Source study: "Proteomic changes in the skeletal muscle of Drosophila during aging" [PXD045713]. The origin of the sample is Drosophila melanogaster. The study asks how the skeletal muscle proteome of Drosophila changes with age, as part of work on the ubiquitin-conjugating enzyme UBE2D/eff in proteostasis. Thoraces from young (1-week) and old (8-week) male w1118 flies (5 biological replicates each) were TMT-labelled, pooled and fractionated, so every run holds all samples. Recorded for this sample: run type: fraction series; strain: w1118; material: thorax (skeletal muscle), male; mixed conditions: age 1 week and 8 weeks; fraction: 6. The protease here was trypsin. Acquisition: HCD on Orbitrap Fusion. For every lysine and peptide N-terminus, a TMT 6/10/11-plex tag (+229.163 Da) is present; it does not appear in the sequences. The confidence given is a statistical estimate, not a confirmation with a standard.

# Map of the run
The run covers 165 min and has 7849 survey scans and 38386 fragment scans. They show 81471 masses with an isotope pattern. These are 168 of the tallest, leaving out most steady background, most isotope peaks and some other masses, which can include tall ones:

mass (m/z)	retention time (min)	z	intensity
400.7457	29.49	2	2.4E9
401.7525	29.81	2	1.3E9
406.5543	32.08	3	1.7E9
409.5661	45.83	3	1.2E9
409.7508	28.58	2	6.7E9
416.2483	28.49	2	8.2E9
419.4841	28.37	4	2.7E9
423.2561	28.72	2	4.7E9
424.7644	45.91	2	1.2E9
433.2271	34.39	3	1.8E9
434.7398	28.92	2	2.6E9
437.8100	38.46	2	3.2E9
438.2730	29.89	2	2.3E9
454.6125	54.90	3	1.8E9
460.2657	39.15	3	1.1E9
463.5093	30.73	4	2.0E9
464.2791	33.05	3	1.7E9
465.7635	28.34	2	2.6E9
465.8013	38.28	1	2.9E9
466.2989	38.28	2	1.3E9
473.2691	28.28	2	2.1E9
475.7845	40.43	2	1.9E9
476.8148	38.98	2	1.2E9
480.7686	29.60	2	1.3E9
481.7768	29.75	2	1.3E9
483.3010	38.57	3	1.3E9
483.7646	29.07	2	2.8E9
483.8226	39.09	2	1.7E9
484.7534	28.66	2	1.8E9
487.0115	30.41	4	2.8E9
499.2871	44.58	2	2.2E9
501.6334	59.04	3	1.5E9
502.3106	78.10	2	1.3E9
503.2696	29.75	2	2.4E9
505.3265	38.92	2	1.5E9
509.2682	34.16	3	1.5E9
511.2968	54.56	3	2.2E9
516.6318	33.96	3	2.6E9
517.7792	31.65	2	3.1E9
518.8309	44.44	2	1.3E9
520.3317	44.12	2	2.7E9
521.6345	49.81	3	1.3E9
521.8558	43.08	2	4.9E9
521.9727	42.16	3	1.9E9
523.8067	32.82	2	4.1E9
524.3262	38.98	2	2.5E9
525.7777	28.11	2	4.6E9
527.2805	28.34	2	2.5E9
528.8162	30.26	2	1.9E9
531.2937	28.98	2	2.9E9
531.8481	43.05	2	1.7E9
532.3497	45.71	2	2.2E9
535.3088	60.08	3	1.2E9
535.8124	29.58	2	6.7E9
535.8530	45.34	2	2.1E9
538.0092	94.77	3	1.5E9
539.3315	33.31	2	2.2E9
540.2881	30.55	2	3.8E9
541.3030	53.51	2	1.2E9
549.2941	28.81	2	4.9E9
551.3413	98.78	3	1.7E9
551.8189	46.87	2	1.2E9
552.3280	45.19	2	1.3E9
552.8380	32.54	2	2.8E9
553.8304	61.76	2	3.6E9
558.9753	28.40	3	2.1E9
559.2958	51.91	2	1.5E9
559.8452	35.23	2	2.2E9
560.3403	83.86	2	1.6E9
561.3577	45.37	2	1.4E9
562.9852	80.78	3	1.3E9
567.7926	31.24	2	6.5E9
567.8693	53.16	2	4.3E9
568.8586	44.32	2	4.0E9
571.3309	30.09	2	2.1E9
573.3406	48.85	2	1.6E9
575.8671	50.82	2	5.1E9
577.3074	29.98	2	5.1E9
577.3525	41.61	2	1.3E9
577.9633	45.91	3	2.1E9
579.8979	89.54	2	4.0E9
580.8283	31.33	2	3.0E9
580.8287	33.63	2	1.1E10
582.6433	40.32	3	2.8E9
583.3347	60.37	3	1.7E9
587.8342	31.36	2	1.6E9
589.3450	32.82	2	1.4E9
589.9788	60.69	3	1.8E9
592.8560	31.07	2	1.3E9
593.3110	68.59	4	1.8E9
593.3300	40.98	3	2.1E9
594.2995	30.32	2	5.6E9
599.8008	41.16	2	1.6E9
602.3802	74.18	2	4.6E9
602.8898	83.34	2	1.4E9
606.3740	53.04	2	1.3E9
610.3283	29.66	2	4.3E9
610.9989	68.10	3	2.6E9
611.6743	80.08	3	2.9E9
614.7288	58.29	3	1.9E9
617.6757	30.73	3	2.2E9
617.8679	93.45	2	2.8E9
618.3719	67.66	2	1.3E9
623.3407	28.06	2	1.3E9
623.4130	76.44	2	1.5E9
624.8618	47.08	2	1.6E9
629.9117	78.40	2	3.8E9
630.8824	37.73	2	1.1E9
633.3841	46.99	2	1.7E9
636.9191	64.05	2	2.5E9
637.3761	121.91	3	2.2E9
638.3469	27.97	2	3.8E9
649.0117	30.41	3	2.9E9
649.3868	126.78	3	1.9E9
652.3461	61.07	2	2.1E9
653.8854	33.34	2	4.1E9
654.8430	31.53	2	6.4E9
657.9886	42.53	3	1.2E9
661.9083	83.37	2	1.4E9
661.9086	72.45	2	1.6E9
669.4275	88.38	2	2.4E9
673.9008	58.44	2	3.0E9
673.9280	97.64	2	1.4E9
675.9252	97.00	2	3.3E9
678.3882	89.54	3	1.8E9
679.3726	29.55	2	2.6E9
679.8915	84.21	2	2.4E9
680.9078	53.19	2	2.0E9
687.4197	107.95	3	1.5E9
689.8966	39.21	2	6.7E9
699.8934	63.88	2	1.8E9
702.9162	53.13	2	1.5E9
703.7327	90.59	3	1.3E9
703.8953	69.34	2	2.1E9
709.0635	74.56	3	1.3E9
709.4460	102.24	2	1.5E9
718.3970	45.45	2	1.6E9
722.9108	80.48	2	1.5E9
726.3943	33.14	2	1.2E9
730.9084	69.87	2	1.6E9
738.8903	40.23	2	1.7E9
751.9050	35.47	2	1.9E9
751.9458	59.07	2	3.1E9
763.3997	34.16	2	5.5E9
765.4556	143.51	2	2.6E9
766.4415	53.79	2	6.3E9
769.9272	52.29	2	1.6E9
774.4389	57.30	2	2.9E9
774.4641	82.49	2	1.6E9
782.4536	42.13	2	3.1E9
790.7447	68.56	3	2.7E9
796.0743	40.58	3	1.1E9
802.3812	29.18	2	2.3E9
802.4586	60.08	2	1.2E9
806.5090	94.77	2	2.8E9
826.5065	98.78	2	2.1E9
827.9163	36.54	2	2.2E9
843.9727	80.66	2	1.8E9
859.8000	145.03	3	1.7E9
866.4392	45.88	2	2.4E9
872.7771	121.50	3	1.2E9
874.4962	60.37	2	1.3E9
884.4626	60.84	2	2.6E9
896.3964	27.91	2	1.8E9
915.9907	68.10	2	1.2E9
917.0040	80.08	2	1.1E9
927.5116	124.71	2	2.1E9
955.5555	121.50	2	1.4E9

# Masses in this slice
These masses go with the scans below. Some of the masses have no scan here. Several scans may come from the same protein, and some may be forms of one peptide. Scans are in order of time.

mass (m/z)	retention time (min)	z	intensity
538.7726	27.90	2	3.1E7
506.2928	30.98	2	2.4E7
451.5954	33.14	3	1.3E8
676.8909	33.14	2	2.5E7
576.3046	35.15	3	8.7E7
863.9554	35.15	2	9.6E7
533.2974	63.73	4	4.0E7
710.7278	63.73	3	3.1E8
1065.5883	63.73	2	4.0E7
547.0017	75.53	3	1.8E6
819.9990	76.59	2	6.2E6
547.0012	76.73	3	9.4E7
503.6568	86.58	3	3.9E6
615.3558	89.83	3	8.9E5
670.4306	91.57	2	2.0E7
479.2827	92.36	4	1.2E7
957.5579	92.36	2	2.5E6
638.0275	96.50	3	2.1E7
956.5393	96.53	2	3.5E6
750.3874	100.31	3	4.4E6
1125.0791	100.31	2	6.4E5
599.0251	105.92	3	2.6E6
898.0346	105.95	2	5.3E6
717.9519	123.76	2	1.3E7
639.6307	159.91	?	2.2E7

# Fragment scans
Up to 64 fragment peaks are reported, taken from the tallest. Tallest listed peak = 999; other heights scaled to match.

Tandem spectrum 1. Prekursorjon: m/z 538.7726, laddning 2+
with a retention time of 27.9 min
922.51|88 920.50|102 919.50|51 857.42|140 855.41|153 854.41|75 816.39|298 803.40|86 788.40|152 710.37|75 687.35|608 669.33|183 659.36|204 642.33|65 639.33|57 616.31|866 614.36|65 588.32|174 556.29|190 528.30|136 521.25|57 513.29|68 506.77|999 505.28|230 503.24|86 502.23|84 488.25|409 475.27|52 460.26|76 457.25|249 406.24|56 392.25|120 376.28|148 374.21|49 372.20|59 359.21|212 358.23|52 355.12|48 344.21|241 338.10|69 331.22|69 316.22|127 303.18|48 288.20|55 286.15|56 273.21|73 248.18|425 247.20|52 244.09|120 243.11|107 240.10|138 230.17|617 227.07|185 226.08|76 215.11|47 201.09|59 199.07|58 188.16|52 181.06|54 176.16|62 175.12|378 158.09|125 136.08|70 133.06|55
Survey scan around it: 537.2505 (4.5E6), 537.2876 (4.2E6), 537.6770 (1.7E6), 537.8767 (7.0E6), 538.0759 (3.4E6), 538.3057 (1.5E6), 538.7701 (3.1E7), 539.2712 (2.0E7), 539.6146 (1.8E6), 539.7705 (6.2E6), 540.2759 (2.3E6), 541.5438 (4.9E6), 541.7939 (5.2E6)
Putative peptide: NPDM[Oxidation]AAGR - highly likely
Peak labels: parent-CH4SO++ at 506.77; intact tag at 230.17; y1 at 175.12; y5-CH4SO at 457.25; b1 at 344.21; b3 at 556.29; y7-CH4SO at 669.33; a3 at 528.30; a1 at 316.22; y1-NH3 at 158.09; b5-CH4SO at 710.37; y5 at 521.25; b4-CH4SO at 639.33; y3-NH3 at 286.15; y4 at 374.21; y3 at 303.18; y2-NH3 at 215.11

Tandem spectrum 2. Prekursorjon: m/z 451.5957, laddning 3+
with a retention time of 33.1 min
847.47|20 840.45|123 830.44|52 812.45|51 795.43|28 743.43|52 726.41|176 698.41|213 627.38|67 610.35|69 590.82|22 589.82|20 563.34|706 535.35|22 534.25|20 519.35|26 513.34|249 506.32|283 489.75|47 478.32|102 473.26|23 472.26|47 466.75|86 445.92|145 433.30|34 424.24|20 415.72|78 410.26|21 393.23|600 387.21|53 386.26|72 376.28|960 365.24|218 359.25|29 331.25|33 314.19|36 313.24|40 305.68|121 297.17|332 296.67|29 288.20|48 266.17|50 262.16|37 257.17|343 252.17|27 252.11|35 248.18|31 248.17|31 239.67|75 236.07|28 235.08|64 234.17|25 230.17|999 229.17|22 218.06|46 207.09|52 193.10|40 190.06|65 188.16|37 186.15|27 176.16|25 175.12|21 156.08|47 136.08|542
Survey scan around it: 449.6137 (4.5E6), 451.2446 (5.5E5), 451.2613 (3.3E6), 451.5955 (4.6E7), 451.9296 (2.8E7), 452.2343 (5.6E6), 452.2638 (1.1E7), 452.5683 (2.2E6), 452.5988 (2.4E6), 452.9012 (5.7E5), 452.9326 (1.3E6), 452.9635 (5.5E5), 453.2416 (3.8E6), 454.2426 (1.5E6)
Putative peptide: YIGYNHK - almost certain
Peak labels: intact tag at 230.17; y1 at 376.28; b3 at 563.34; b1 at 393.23; Imm-Y at 136.08; y2++ at 257.17; b2 at 506.32; y2 at 513.34; a1 at 365.24; a4 at 698.41; b4 at 726.41; parent-NH3+++ at 445.92; b5 at 840.45; y3-NH3++ at 305.68; a2 at 478.32; y5-NH3++ at 415.72; y3-NH3 at 610.35; y3 at 627.38; y4-NH3++ at 387.21; y5-NH3 at 830.44; a5 at 812.45; y6-NH3++ at 472.26; y3++ at 314.19; int. NH at 252.11; y1-NH3 at 359.25; a3 at 535.35; y5++ at 424.24; y5 at 847.47

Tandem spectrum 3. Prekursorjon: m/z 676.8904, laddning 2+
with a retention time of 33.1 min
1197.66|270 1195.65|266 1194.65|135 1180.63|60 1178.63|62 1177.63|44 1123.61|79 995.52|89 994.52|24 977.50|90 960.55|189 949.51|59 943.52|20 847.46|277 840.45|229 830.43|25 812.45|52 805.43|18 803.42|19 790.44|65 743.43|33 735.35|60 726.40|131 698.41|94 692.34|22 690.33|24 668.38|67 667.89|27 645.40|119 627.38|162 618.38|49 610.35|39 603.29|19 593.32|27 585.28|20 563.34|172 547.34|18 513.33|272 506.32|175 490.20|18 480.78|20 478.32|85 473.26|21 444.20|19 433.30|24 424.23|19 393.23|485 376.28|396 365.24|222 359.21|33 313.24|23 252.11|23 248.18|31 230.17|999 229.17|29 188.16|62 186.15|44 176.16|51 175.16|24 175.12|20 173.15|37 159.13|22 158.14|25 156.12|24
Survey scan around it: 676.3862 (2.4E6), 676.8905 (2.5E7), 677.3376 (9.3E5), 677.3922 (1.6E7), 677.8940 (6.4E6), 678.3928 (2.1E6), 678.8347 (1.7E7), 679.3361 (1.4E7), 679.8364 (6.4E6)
Same neutral mass as scan 2, in a different charge state and at about the same time. Shared peaks include that scan's b3, b4, b5, y1, y2, y3, y5 and y5++.
Putative peptide: YIGYNHK - almost certain
Peak labels: intact tag at 230.17; b1 at 393.23; y1 at 376.28; y5 at 847.46; y2 at 513.33; b5 at 840.45; a1 at 365.24; y6 at 960.55; b2 at 506.32; b3 at 563.34; y3 at 627.38; b4 at 726.40; a4 at 698.41; b6 at 977.50; a2 at 478.32; parent-NH3++ at 668.38; y4 at 790.44; a6 at 949.51; a5 at 812.45; y3-NH3 at 610.35; parent-H2O++ at 667.89; y5-NH3 at 830.43; int. NH at 252.11; y6++ at 480.78; y6-NH3 at 943.52; y5++ at 424.23

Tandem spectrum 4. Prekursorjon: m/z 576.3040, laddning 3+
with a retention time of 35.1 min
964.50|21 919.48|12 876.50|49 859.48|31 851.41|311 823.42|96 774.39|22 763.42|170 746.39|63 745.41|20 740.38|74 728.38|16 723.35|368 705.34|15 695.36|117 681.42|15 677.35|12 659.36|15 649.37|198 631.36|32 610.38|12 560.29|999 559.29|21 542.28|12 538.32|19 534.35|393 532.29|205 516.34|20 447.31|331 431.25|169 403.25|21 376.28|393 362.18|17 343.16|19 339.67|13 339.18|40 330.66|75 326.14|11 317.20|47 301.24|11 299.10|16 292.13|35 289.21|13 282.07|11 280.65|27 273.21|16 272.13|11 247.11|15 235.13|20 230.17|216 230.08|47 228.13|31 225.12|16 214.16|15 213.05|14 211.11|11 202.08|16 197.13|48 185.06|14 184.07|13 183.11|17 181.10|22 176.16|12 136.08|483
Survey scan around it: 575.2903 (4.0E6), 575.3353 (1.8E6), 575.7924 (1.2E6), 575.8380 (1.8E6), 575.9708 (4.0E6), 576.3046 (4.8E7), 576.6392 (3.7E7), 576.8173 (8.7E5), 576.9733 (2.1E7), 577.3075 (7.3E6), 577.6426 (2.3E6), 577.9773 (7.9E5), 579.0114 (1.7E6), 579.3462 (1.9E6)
Putative peptide: SNEYQLNDSAK - almost certain
Peak labels: b3 at 560.29; Imm-Y at 136.08; y3 at 534.35; y1 at 376.28; b4 at 723.35; y2 at 447.31; b5 at 851.41; intact tag at 230.17; a3 at 532.29; y4 at 649.37; y5 at 763.42; b2 at 431.25; a4 at 695.36; a5 at 823.42; y5-NH3 at 746.39; y6 at 876.50; b1 at 317.20; int. ND at 230.08; int. YQ at 292.13; y4-H2O at 631.36; y6-NH3 at 859.48; int. LN at 228.13; a2 at 403.25; b6 at 964.50; y5-H2O at 745.41; y3-H2O at 516.34; int. LND at 343.16; int. ND-CO at 202.08; b4-H2O at 705.34; a1 at 289.21; b3-H2O at 542.28

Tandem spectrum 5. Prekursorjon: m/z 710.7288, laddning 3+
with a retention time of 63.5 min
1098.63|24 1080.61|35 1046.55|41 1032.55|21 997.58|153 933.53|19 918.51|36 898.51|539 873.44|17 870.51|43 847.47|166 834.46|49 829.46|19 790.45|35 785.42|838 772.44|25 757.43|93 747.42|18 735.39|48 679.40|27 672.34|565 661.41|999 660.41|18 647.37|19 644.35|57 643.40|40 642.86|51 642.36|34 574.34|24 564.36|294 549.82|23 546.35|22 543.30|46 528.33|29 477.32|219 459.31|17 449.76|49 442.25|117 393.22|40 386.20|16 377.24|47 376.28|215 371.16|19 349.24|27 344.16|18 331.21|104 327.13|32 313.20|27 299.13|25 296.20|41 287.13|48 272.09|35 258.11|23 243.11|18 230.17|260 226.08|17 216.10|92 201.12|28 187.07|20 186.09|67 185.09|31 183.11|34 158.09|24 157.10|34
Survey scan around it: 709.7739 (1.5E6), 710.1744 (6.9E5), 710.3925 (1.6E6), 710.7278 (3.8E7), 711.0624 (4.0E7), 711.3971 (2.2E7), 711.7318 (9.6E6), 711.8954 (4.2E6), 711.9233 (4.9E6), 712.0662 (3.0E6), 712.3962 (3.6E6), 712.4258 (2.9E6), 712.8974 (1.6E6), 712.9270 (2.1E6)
Putative peptide: PDTEIIVTNAGEPSTK - almost certain
Peak labels: y4 at 661.41; b5 at 785.42; b4 at 672.34; b6 at 898.51; y3 at 564.36; intact tag at 230.17; y2 at 477.32; y1 at 376.28; y6 at 847.47; b7 at 997.58; b2 at 442.25; y4++ at 331.21; a5 at 757.43; int. TN at 216.10; int. NA at 186.09; a4 at 644.35; int. TNA at 287.13; b3 at 543.30; a6 at 870.51; y4-H2O at 643.40; y7 at 918.51; b8-H2O at 1080.61; y5 at 790.45; int. VT-H2O at 183.11; int. PS-CO at 157.10; int. PS at 185.09; int. VT at 201.12; y5-H2O at 772.44; int. NA-CO at 158.09; b8 at 1098.63; int. AGE at 258.11; y3-H2O at 546.35; y8 at 1032.55; int. GE at 187.07; y6-H2O at 829.46; int. GEPS at 371.16; int. TNAG at 344.16; int. NAG at 243.11; y2-H2O at 459.31; int. VTNA at 386.20

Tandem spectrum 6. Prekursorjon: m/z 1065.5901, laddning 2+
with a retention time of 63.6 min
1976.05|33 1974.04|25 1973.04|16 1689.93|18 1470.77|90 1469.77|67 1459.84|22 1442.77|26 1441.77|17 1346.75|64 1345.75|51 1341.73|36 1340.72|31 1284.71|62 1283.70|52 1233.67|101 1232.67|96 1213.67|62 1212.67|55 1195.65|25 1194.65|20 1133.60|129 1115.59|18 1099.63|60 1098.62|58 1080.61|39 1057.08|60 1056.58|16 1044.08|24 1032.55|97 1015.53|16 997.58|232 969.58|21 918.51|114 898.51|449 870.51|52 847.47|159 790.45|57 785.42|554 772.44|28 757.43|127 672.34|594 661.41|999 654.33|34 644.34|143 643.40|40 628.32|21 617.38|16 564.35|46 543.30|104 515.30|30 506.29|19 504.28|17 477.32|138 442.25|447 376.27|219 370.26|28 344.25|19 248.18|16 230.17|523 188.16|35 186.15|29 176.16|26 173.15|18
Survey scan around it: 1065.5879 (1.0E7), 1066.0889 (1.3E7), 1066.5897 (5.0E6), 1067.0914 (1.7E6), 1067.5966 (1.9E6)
The same neutral mass as scan 5, at another charge and at about the same time. Recurring here: that scan's y1, y2, y3, y4, y5, y6, y7 and y8.
Putative peptide: PDTEIIVTNAGEPSTK - almost certain
Peak labels: y4 at 661.41; b4 at 672.34; b5 at 785.42; intact tag at 230.17; b6 at 898.51; b2 at 442.25; b7 at 997.58; y1 at 376.27; y6 at 847.47; a4 at 644.34; y2 at 477.32; y9 at 1133.60; a5 at 757.43; y7 at 918.51; b3 at 543.30; y10 isotope at 1233.67; y8 at 1032.55; y10 at 1232.67; b12 isotope at 1470.77; b12 at 1469.77; y11 isotope at 1346.75; b10 isotope at 1284.71; b9 isotope at 1213.67; parent-NH3++ at 1057.08; b8 isotope at 1099.63; b8 at 1098.62; y5 at 790.45; b9 at 1212.67; a6 at 870.51; b10 at 1283.70; y11 at 1345.75; y3 at 564.35; y4-H2O at 643.40; b8-H2O at 1080.61; b11 isotope at 1341.73; b4-H2O at 654.33; b11 at 1340.72; a3 at 515.30; y5-H2O at 772.44; a12 isotope at 1442.77; b9-H2O isotope at 1195.65; a7 at 969.58; b9-H2O at 1194.65; y9-H2O at 1115.59; a12 at 1441.77; y8-NH3 at 1015.53; parent-H2O++ at 1056.58

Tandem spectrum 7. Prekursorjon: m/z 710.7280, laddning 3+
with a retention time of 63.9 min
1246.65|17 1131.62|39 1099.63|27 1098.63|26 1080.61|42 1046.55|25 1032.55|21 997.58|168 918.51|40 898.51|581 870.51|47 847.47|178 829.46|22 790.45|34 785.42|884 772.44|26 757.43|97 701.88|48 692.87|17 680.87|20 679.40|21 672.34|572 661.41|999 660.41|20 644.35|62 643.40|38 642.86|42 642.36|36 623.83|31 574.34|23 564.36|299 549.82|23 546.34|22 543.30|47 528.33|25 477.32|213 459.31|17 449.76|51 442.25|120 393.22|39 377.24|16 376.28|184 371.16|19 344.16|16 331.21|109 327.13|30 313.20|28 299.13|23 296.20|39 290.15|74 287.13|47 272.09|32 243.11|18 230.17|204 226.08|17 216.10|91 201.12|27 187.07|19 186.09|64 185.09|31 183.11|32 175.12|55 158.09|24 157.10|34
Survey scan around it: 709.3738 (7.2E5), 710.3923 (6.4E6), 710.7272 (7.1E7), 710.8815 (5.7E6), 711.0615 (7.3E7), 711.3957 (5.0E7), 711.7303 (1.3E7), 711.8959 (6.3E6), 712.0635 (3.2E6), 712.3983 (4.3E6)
Same precursor as scan 5 and at about the same time. The peaks in common include that scan's y2, y3, y4, y4++, y5, y6, y7 and y8.
Putative peptide: PDTEIIVTNAGEPSTK - almost certain
Peak labels: y4 at 661.41; b5 at 785.42; b6 at 898.51; b4 at 672.34; y3 at 564.36; y2 at 477.32; intact tag at 230.17; y1 at 376.28; y6 at 847.47; b7 at 997.58; b2 at 442.25; y4++ at 331.21; a5 at 757.43; int. TN at 216.10; int. NA at 186.09; a4 at 644.35; b3 at 543.30; int. TNA at 287.13; a6 at 870.51; b8-H2O at 1080.61; y7 at 918.51; y4-H2O at 643.40; y5 at 790.45; int. PS-CO at 157.10; int. VT-H2O at 183.11; int. PS at 185.09; int. VT at 201.12; b8 isotope at 1099.63; b8 at 1098.63; y5-H2O at 772.44; int. NA-CO at 158.09; y6-H2O at 829.46; y3-H2O at 546.34; y8 at 1032.55; int. GEPS at 371.16; int. GE at 187.07; int. NAG at 243.11; y2-H2O at 459.31; int. TNAG at 344.16

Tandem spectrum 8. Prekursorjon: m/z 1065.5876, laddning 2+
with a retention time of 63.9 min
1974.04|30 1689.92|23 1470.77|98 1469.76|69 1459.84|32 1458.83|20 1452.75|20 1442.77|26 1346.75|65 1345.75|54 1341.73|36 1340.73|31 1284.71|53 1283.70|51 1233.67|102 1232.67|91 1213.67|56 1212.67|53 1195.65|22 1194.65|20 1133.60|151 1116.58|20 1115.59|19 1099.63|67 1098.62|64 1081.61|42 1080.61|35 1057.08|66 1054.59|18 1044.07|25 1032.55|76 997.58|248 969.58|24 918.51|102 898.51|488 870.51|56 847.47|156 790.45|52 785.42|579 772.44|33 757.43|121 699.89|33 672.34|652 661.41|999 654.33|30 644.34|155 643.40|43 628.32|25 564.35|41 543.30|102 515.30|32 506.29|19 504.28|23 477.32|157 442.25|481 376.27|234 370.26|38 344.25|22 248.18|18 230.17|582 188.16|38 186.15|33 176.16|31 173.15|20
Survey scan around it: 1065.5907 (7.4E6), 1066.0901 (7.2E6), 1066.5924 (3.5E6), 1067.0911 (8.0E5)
The same neutral mass as scan 7, in a different charge state and at about the same time. The peaks in common include scan 7's y1, y2, y3, y4, y5, y6, y7 and y8.
Putative peptide: PDTEIIVTNAGEPSTK - almost certain
Peak labels: y4 at 661.41; b4 at 672.34; intact tag at 230.17; b5 at 785.42; b6 at 898.51; b2 at 442.25; b7 at 997.58; y1 at 376.27; y2 at 477.32; y6 at 847.47; a4 at 644.34; y9 at 1133.60; a5 at 757.43; y7 at 918.51; y10 isotope at 1233.67; b3 at 543.30; b12 isotope at 1470.77; y10 at 1232.67; y8 at 1032.55; b12 at 1469.76; b8 isotope at 1099.63; parent-NH3++ at 1057.08; y11 isotope at 1346.75; b8 at 1098.62; a6 at 870.51; b9 isotope at 1213.67; y11 at 1345.75; b9 at 1212.67; b10 isotope at 1284.71; y5 at 790.45; b10 at 1283.70; y4-H2O at 643.40; b8-H2O isotope at 1081.61; y3 at 564.35; b11 isotope at 1341.73; b8-H2O at 1080.61; y5-H2O at 772.44; a3 at 515.30; y12 isotope at 1459.84; b11 at 1340.73; b4-H2O at 654.33; a7 at 969.58; b9-H2O isotope at 1195.65; b9-H2O at 1194.65; y12 at 1458.83; y9-NH3 at 1116.58; b12-NH3 at 1452.75; y9-H2O at 1115.59

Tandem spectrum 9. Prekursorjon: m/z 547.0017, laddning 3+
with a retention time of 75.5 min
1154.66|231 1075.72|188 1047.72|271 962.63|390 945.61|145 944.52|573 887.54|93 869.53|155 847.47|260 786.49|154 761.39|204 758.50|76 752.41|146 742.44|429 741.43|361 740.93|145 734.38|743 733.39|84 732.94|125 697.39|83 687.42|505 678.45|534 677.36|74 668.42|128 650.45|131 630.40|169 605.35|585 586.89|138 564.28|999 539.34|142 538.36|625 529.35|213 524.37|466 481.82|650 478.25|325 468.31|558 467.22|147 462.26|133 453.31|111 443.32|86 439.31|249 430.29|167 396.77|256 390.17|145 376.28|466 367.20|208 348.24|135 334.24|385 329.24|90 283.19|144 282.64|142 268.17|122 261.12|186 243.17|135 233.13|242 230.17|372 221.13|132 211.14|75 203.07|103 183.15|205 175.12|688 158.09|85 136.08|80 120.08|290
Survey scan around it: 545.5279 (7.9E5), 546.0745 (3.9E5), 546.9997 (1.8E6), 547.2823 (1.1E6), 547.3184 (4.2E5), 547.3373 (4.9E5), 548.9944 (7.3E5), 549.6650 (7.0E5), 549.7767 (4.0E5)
Putative peptide: VRPLPIGIPYER - almost certain
Peak labels: y4 at 564.28; y6 at 734.38; y1 at 175.12; b7++ at 481.82; b8++ at 538.36; y8 at 944.52; b2-NH3 at 468.31; b4-NH3 at 678.45; b7 at 962.63; intact tag at 230.17; a8 at 1047.72; y7 at 847.47; b5++ at 396.77; int. PY-CO at 233.13; y10 at 1154.66; b8-H2O++ at 529.35; int. PL-CO at 183.15; b8 at 1075.72; int. PY at 261.12; y3 at 467.22; int. PYE at 390.17; b7-NH3 at 945.61; b3-NH3++ at 283.19; y4++ at 282.64; b9++ at 586.89; b2++ at 243.17; b4++ at 348.24; b10++ at 668.42; b11++ at 732.94; int. PIG at 268.17; b6++ at 453.31; b1 at 329.24; y1-NH3 at 158.09; Imm-Y at 136.08; int. PL at 211.14; y5 at 677.36

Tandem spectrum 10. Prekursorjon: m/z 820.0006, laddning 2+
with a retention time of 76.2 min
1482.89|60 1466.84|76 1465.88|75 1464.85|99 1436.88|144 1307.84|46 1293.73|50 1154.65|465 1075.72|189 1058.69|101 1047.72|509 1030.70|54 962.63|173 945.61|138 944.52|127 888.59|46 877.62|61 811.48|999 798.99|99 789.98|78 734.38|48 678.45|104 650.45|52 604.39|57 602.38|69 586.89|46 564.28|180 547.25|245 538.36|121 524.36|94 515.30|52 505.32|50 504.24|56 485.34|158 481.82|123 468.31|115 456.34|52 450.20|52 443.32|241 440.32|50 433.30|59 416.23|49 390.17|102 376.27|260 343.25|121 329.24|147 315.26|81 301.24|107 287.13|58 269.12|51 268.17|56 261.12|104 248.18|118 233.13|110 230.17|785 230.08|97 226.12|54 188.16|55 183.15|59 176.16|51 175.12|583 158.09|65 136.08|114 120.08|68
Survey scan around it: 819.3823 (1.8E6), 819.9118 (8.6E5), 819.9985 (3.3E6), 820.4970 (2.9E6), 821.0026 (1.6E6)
Same neutral mass as scan 9, in a different charge state. The peaks in common include scan 9's b8, b8++, b9++, y1, y4, y6, y8 and y10.
Putative peptide: VRPLPIGIPYER - almost certain
Peak labels: parent-NH3++ at 811.48; intact tag at 230.17; y1 at 175.12; a8 at 1047.72; y10 at 1154.65; y4-NH3 at 547.25; b8 at 1075.72; y4 at 564.28; b7 at 962.63; b2 at 485.34; b1 at 329.24; b7-NH3 at 945.61; y8 at 944.52; b7++ at 481.82; b8++ at 538.36; b2-NH3 at 468.31; Imm-Y at 136.08; int. PY-CO at 233.13; a1 at 301.24; b4-NH3 at 678.45; int. PY at 261.12; int. PYE at 390.17; b8-NH3 at 1058.69; y1-NH3 at 158.09; y2-NH3 at 287.13; int. PIG at 268.17; y3-NH3 at 450.20; y11-NH3 at 1293.73; y6 at 734.38; b6-NH3 at 888.59; b9++ at 586.89

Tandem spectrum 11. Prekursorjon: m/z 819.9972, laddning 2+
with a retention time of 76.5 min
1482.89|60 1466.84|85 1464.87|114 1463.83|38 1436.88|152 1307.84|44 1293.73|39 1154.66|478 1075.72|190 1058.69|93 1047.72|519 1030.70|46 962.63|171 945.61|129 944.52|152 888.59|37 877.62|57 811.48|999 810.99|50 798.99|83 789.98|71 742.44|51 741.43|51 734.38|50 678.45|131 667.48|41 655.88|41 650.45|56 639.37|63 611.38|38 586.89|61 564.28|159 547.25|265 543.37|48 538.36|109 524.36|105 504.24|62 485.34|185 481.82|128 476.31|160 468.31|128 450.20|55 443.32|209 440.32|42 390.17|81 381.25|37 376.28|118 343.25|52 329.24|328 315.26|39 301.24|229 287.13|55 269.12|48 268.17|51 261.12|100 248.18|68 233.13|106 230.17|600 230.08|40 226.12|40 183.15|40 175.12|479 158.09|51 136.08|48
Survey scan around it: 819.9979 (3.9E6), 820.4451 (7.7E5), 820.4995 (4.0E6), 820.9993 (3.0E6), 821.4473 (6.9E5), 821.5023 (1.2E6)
Same neutral mass as scan 9, in a different charge state. Recurring here: scan 9's b8, b8++, b9++, y1, y4, y6, y8 and y10.
Putative peptide: VRPLPIGIPYER - almost certain
Peak labels: parent-NH3++ at 811.48; intact tag at 230.17; a8 at 1047.72; y1 at 175.12; y10 at 1154.66; b1 at 329.24; y4-NH3 at 547.25; a1 at 301.24; b8 at 1075.72; b2 at 485.34; b7 at 962.63; y4 at 564.28; a11 at 1436.88; y8 at 944.52; b4-NH3 at 678.45; b7-NH3 at 945.61; b7++ at 481.82; b2-NH3 at 468.31; b11 at 1464.87; b8++ at 538.36; int. PY-CO at 233.13; int. PY at 261.12; b8-NH3 at 1058.69; int. PYE at 390.17; b9++ at 586.89; y2-NH3 at 287.13; y3-NH3 at 450.20; int. PIG at 268.17; y1-NH3 at 158.09; parent-H2O++ at 810.99; y6 at 734.38; Imm-Y at 136.08; y11++ at 655.88; y11-NH3 at 1293.73; int. LPIG at 381.25; b6-NH3 at 888.59

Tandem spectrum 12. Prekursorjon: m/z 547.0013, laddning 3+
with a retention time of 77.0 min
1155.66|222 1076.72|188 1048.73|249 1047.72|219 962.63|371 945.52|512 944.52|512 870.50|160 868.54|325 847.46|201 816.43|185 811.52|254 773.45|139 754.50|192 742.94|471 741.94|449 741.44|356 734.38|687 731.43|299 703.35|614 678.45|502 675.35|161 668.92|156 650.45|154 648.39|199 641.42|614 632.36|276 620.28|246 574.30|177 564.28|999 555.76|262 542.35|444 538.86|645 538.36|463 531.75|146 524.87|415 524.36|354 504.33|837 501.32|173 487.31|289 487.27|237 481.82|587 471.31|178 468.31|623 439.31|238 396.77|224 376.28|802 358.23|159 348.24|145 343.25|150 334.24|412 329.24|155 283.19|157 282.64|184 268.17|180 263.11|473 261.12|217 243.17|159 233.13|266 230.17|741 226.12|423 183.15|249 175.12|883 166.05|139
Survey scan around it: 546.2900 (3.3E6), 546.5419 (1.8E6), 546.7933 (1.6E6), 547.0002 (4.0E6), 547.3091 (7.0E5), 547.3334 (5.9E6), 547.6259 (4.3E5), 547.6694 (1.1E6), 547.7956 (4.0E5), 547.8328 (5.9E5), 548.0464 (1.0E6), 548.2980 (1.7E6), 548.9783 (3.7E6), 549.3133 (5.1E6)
Same precursor as scan 9. Shared peaks include scan 9's b7++, b8++, y1, y4, y4++, y6, y7 and y8.
Putative peptide: VRPLPIGIPYER - almost certain
Peak labels: y4 at 564.28; y1 at 175.12; intact tag at 230.17; y6 at 734.38; b2-NH3 at 468.31; b7++ at 481.82; y8 isotope at 945.52; y8 at 944.52; b4-NH3 at 678.45; b8++ at 538.36; b7 at 962.63; b5++ at 396.77; y7 at 847.46; y4++ at 282.64; int. PIG at 268.17; b2++ at 243.17; b3-NH3++ at 283.19; b1 at 329.24; b4++ at 348.24

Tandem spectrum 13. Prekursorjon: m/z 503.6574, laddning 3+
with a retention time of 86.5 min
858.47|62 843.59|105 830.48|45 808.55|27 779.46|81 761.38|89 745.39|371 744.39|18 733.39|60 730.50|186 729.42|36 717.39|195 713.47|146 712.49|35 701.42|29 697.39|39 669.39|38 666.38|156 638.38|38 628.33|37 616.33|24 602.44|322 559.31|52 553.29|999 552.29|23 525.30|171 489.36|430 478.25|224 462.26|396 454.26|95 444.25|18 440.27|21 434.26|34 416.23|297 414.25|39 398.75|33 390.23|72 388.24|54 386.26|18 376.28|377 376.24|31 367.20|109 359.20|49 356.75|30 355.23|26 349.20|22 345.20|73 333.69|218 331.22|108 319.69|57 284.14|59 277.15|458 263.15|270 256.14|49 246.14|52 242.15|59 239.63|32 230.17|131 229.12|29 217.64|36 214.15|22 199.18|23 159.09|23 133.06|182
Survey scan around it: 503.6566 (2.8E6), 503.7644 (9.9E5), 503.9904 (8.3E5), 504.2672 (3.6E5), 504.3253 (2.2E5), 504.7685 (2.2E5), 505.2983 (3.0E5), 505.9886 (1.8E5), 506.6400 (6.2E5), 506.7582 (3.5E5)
Putative peptide: DAHILQLLK - almost certain
Peak labels: b3 at 553.29; b3++ at 277.15; y2 at 489.36; y1 at 376.28; y3 at 602.44; b2 at 416.23; b4++ at 333.69; y4 at 730.50; a3 at 525.30; b4 at 666.38; y4-NH3 at 713.47; intact tag at 230.17; y5 at 843.59; b6++ at 454.26; b5 at 779.46; b1 at 345.20; b5++ at 390.23; int. LQ at 242.15; a2 at 388.24; a4 at 638.38; y4-H2O at 712.49; int. ILQ at 355.23; int. LQ-CO at 214.15

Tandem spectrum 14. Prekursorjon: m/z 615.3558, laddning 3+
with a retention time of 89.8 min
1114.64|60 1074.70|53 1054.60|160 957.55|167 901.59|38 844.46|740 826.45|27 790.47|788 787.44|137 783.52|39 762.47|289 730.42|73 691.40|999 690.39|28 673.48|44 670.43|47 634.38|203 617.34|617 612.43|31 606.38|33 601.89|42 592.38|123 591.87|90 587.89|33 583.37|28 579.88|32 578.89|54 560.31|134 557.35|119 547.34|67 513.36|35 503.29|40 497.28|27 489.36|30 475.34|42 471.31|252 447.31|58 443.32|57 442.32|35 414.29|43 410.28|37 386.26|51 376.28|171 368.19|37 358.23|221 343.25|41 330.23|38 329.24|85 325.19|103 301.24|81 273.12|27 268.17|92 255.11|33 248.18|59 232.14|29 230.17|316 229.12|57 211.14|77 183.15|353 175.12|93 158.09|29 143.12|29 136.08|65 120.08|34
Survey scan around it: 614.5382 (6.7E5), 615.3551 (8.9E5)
Putative peptide: QIYGVPIGGIGGGTIGR - almost certain
Peak labels: b4 at 691.40; b5 at 790.47; y10 at 844.46; y7 at 617.34; int. PI-CO at 183.15; intact tag at 230.17; a5 at 762.47; b2 at 471.31; b1 at 358.23; b3 at 634.38; y11 at 957.55; y12 at 1054.60; y9 at 787.44; y6 at 560.31; int. PIGG at 325.19; y1 at 175.12; int. PIG at 268.17; int. PI at 211.14; y8 at 730.42; Imm-Y at 136.08; b9 at 1114.64; a2 at 443.32; y5 at 503.29; a1 at 330.23; a3 at 606.38; y1-NH3 at 158.09; y2 at 232.14; int. GGGT at 273.12; y10-H2O at 826.45

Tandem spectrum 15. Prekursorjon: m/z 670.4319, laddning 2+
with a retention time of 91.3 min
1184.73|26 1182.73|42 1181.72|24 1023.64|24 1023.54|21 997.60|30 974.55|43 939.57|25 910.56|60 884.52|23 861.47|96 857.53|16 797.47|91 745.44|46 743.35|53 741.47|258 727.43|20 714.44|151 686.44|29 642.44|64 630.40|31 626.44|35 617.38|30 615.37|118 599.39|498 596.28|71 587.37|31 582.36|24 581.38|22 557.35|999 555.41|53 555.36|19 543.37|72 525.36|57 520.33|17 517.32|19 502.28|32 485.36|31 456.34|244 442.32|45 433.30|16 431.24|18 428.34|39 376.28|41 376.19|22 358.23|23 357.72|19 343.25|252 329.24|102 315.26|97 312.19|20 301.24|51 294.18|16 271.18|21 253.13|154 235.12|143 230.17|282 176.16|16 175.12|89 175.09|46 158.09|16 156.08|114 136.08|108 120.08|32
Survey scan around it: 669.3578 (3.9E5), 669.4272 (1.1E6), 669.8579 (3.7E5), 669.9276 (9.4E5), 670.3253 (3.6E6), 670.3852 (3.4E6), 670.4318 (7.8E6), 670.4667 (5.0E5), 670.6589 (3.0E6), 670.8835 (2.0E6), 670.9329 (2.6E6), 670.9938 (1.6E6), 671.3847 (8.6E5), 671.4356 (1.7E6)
Putative peptide: LIVADPTIIR - almost certain
Peak labels: y5 at 599.39; intact tag at 230.17; b5 at 741.47; b1 at 343.25; b2 at 456.34; a1 at 315.26; y1 at 175.12; b3 at 555.41; a2 at 428.34; b4 at 626.44; y9 at 997.60; b7 at 939.57; y5-NH3 at 582.36; y8 at 884.52; y5-H2O at 581.38; y2-NH3 at 271.18; int. PTI at 312.19; y1-NH3 at 158.09; int. PTI-H2O at 294.18

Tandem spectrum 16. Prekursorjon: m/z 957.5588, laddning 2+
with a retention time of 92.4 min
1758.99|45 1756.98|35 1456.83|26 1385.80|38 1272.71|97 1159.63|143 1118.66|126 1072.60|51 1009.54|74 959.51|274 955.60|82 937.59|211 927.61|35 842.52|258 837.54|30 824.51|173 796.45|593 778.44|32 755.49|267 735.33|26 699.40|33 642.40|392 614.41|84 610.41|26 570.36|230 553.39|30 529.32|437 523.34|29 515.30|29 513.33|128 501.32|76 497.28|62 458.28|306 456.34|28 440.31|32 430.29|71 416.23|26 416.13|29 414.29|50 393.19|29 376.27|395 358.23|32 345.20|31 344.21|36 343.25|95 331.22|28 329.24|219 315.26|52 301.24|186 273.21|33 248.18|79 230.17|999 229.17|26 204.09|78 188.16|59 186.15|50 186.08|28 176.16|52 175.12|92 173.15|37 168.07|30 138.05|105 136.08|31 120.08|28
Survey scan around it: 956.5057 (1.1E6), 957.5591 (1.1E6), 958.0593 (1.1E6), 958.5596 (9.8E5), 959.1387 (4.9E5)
Putative peptide: VEAILSIYPEGHK - almost certain
Peak labels: intact tag at 230.17; y5 at 796.45; b3 at 529.32; y1 at 376.27; b4 at 642.40; b2 at 458.28; y6 at 959.51; b5 at 755.49; b6 at 842.52; y3 at 570.36; b1 at 329.24; b7-H2O at 937.59; a1 at 301.24; b6-H2O at 824.51; y8 at 1159.63; y2 at 513.33; b8 at 1118.66; y9 at 1272.71; a4 at 614.41; b7 at 955.60; a3 at 501.32; a2 at 430.29; y7 at 1072.60; y10 at 1385.80; a7 at 927.61; y4 at 699.40; y5-H2O at 778.44; Imm-Y at 136.08; y11 at 1456.83

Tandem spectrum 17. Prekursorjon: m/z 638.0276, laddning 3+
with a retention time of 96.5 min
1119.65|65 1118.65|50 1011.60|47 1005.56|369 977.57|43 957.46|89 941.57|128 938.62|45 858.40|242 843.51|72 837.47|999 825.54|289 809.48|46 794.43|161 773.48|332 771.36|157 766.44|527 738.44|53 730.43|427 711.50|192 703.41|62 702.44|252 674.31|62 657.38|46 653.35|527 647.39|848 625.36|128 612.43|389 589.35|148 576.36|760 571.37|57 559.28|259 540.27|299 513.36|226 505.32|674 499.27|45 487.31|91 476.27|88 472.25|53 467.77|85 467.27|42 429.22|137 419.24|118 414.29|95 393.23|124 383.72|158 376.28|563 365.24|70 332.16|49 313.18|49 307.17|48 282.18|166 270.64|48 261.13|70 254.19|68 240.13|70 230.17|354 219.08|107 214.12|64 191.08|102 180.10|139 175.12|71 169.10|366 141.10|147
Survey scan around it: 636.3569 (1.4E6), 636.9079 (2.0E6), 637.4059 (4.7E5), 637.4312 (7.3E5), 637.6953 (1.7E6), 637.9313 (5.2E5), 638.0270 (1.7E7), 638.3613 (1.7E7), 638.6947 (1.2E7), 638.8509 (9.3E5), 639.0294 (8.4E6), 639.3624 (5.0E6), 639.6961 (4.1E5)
Putative peptide: YM[Oxidation]ILAPAIM[Oxidation]AAEK - almost certain
Peak labels: b5 at 837.47; y4 at 647.39; y3 at 576.36; y2 at 505.32; y1 at 376.28; b3 at 653.35; b4 at 766.44; y5-CH4SO at 730.43; b7 at 1005.56; int. AP at 169.10; intact tag at 230.17; b5-CH4SO at 773.48; b2 at 540.27; b4-CH4SO at 702.44; int. LAP at 282.18; y5 at 794.43; b3-CH4SO at 589.35; int. AP-CO at 141.10; int. PAIM[Oxidation] at 429.22; b7-CH4SO at 941.57; a3 at 625.36; b1 at 393.23; int. M[Oxidation]A at 219.08; int. M[Oxidation]A-CO at 191.08; y2-H2O at 487.31; b2-CH4SO at 476.27; y6-CH4SO at 843.51; int. M[Oxidation]I at 261.13; int. APA at 240.13; a1 at 365.24; b8 isotope at 1119.65; a4 at 738.44; b8 at 1118.65; int. AIM[Oxidation] at 332.16; y8-CH4SO at 1011.60; a5 at 809.48; a7 at 977.57

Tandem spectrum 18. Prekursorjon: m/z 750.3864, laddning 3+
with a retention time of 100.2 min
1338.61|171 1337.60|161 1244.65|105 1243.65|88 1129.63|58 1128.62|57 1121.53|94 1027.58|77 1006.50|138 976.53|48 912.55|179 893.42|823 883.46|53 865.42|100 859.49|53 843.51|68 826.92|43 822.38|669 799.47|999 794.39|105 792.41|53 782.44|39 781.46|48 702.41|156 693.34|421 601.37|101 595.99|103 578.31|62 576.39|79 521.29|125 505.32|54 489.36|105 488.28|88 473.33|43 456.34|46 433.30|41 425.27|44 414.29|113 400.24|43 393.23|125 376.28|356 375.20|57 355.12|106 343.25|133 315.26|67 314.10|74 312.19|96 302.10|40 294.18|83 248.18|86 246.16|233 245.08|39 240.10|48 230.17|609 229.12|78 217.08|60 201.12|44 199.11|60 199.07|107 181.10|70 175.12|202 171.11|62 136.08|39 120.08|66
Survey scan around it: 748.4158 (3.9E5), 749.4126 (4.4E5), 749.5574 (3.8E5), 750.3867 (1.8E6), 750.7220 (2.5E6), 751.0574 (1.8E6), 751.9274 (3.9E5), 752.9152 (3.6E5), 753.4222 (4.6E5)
Putative peptide: YQGDEAIDTDIPTLLEAR - almost certain
Peak labels: y7 at 799.47; b6 at 893.42; b5 at 822.38; intact tag at 230.17; b4 at 693.34; y2 at 246.16; y1 at 175.12; y8 at 912.55; b10 isotope at 1338.61; b10 at 1337.60; y6 at 702.41; b7 at 1006.50; b1 at 393.23; b2 at 521.29; int. DT-H2O at 199.07; y11 isotope at 1244.65; a5 at 794.39; y5 at 601.37; a6 at 865.42; int. IPT at 312.19; b8 at 1121.53; y11 at 1243.65; y4 at 488.28; int. IPT-H2O at 294.18; int. ID at 229.12; y9 at 1027.58; int. PT-H2O at 181.10; int. PT-CO at 171.11; b3 at 578.31; int. DT at 217.08; int. PT at 199.11; y10 isotope at 1129.63; y3 at 375.20; y10 at 1128.62; y7-H2O at 781.46; int. ID-CO at 201.12; int. IPTL at 425.27; y7++ at 400.24; int. GDE at 302.10; Imm-Y at 136.08; int. DE at 245.08; y7-NH3 at 782.44

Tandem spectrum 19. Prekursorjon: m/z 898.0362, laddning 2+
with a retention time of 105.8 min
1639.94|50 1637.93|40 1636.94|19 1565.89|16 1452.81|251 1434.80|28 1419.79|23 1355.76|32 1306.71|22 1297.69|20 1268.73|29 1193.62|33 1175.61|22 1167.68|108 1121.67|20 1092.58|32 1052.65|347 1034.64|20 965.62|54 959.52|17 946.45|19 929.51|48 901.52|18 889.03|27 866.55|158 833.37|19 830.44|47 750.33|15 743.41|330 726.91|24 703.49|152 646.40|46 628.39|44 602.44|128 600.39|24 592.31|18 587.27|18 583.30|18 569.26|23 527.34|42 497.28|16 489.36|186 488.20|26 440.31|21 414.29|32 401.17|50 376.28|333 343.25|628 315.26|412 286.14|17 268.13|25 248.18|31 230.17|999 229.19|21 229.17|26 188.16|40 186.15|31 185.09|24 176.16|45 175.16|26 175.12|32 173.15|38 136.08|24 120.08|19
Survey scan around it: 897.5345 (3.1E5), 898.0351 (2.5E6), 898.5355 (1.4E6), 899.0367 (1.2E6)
Putative peptide: LPSTDSVYTLLK - almost certain
Peak labels: intact tag at 230.17; b1 at 343.25; a1 at 315.26; y7 at 1052.65; y1 at 376.28; b5 at 743.41; y11 at 1452.81; y2 at 489.36; y5 at 866.55; y4 at 703.49; y3 at 602.44; y8 at 1167.68; y6 at 965.62; int. PSTD at 401.17; b7 at 929.51; b6 at 830.44; b4 at 628.39; b3 at 527.34; b9 at 1193.62; b8 at 1092.58; y10 at 1355.76; y9 at 1268.73; y11-H2O at 1434.80; parent-H2O++ at 889.03; int. PSTDS at 488.20; int. PST-H2O at 268.13; a4 at 600.39; Imm-Y at 136.08; y11++ at 726.91; int. PS at 185.09; b11 at 1419.79; b9-H2O at 1175.61; b10 at 1306.71; b2 at 440.31; y7-H2O at 1034.64; a7 at 901.52; int. PSTDSV at 587.27; int. PST at 286.14

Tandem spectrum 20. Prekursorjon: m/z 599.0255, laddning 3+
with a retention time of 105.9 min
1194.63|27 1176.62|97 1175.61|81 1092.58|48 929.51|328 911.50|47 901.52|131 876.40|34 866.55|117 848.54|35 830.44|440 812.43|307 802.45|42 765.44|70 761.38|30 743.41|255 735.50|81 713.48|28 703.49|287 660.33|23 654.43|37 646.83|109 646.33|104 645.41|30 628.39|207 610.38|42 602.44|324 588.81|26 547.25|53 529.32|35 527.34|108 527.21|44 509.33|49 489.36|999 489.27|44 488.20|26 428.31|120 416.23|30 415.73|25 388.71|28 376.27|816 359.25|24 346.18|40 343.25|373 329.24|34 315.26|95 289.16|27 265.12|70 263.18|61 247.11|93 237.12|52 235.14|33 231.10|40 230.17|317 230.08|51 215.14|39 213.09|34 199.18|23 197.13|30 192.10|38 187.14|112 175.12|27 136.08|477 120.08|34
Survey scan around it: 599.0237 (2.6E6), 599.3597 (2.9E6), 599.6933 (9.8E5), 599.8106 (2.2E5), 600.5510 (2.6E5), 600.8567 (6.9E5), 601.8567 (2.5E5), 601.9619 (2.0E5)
The same neutral mass as scan 19, in a different charge state and at about the same time. Recurring here: scan 19's b6, b7, b8, y1, y2, y3, y4 and y5.
Putative peptide: LPSTDSVYTLLK - almost certain
Peak labels: y2 at 489.36; y1 at 376.27; Imm-Y at 136.08; b6 at 830.44; b1 at 343.25; b7 at 929.51; y3 at 602.44; intact tag at 230.17; b6-H2O at 812.43; y4 at 703.49; b5 at 743.41; b4 at 628.39; a7 at 901.52; y5 at 866.55; int. TL-CO at 187.14; b3 at 527.34; b9-H2O isotope at 1176.62; a1 at 315.26; int. YT-H2O at 247.11; b9-H2O at 1175.61; int. YT at 265.12; int. YT-CO at 237.12; b3-H2O at 509.33; b8 at 1092.58; b7-H2O at 911.50; a6 at 802.45; b4-H2O at 610.38; int. TL at 215.14; y5-H2O at 848.54; int. TL-H2O at 197.13; int. PSTDS at 488.20; y1-NH3 at 359.25

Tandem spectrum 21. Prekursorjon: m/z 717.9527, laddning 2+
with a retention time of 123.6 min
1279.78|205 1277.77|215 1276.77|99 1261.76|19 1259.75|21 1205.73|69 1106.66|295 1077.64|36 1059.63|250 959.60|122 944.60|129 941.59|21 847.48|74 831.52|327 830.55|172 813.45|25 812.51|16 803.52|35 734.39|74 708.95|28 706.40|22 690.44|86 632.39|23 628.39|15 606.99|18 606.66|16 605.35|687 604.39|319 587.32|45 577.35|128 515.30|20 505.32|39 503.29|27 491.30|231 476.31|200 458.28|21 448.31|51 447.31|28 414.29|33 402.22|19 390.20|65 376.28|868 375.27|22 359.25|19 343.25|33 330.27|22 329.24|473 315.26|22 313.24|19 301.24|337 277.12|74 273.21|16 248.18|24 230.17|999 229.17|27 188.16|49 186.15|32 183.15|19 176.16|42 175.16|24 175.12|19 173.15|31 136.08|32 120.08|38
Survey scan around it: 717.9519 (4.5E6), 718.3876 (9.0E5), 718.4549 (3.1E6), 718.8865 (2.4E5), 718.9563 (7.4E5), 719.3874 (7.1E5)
Putative peptide: VFEIILDK - almost certain
Peak labels: intact tag at 230.17; y1 at 376.28; b3 at 605.35; b1 at 329.24; a1 at 301.24; b5 at 831.52; y3 at 604.39; y7 at 1106.66; b7 at 1059.63; y2 at 491.30; b2 at 476.31; y5 at 830.55; b6 at 944.60; a3 at 577.35; y6 at 959.60; int. FE at 277.12; int. FEI at 390.20; a2 at 448.31; Imm-F at 120.08; a5 at 803.52; parent-H2O++ at 708.95; int. FEII at 503.29; y6-H2O at 941.59; y1-NH3 at 359.25

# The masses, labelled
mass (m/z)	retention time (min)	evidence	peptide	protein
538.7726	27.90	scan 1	NPDM[Oxidation]AAGR	eIF2beta
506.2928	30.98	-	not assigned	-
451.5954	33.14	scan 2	YIGYNHK	Tps1
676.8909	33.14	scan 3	YIGYNHK	Tps1
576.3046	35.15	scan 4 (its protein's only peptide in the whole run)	SNEYQLNDSAK	Galphao (rests on one peptide)
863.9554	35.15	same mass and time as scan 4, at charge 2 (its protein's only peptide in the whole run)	SNEYQLNDSAK	Galphao (rests on one peptide)
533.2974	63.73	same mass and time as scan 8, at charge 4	PDTEIIVTNAGEPSTK	Tps1
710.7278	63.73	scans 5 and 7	PDTEIIVTNAGEPSTK	Tps1
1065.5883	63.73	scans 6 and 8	PDTEIIVTNAGEPSTK	Tps1
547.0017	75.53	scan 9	VRPLPIGIPYER	Tps1
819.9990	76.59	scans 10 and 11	VRPLPIGIPYER	Tps1
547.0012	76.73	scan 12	VRPLPIGIPYER	Tps1
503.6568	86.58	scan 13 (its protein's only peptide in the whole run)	DAHILQLLK	Cog7 (rests on one peptide)
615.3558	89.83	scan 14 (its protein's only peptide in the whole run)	QIYGVPIGGIGGGTIGR	CG33090 (rests on one peptide)
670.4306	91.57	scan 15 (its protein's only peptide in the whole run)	LIVADPTIIR	Dbp80 (rests on one peptide)
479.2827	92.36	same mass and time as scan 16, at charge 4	VEAILSIYPEGHK	ND-24
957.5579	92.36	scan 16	VEAILSIYPEGHK	ND-24
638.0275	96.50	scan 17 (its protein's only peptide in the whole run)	YM[Oxidation]ILAPAIM[Oxidation]AAEK	Mhc (rests on one peptide)
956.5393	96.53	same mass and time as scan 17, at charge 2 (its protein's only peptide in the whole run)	YM[Oxidation]ILAPAIM[Oxidation]AAEK	Mhc (rests on one peptide)
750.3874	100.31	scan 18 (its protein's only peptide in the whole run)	YQGDEAIDTDIPTLLEAR	ifc (rests on one peptide)
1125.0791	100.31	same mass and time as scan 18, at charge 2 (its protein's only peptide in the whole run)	YQGDEAIDTDIPTLLEAR	ifc (rests on one peptide)
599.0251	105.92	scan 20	LPSTDSVYTLLK	Tps1
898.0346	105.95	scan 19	LPSTDSVYTLLK	Tps1
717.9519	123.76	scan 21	VFEIILDK	eIF2beta
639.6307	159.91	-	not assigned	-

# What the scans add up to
- Scans 1 and 21: 2 peptides of Eukaryotic translation initiation factor 2 subunit 2 (eIF2beta, P41375). These scans cover residues 162-177 of its 312 residues.
- Scans 2, 3, 5, 6, 7, 8, 9, 10, 11, 12, 19 and 20: 4 peptides of BcDNA.GH08860 (Tps1, Q9Y119). These scans cover residues 2-17, 272-283, 524-530 and 755-766 of its 809 residues.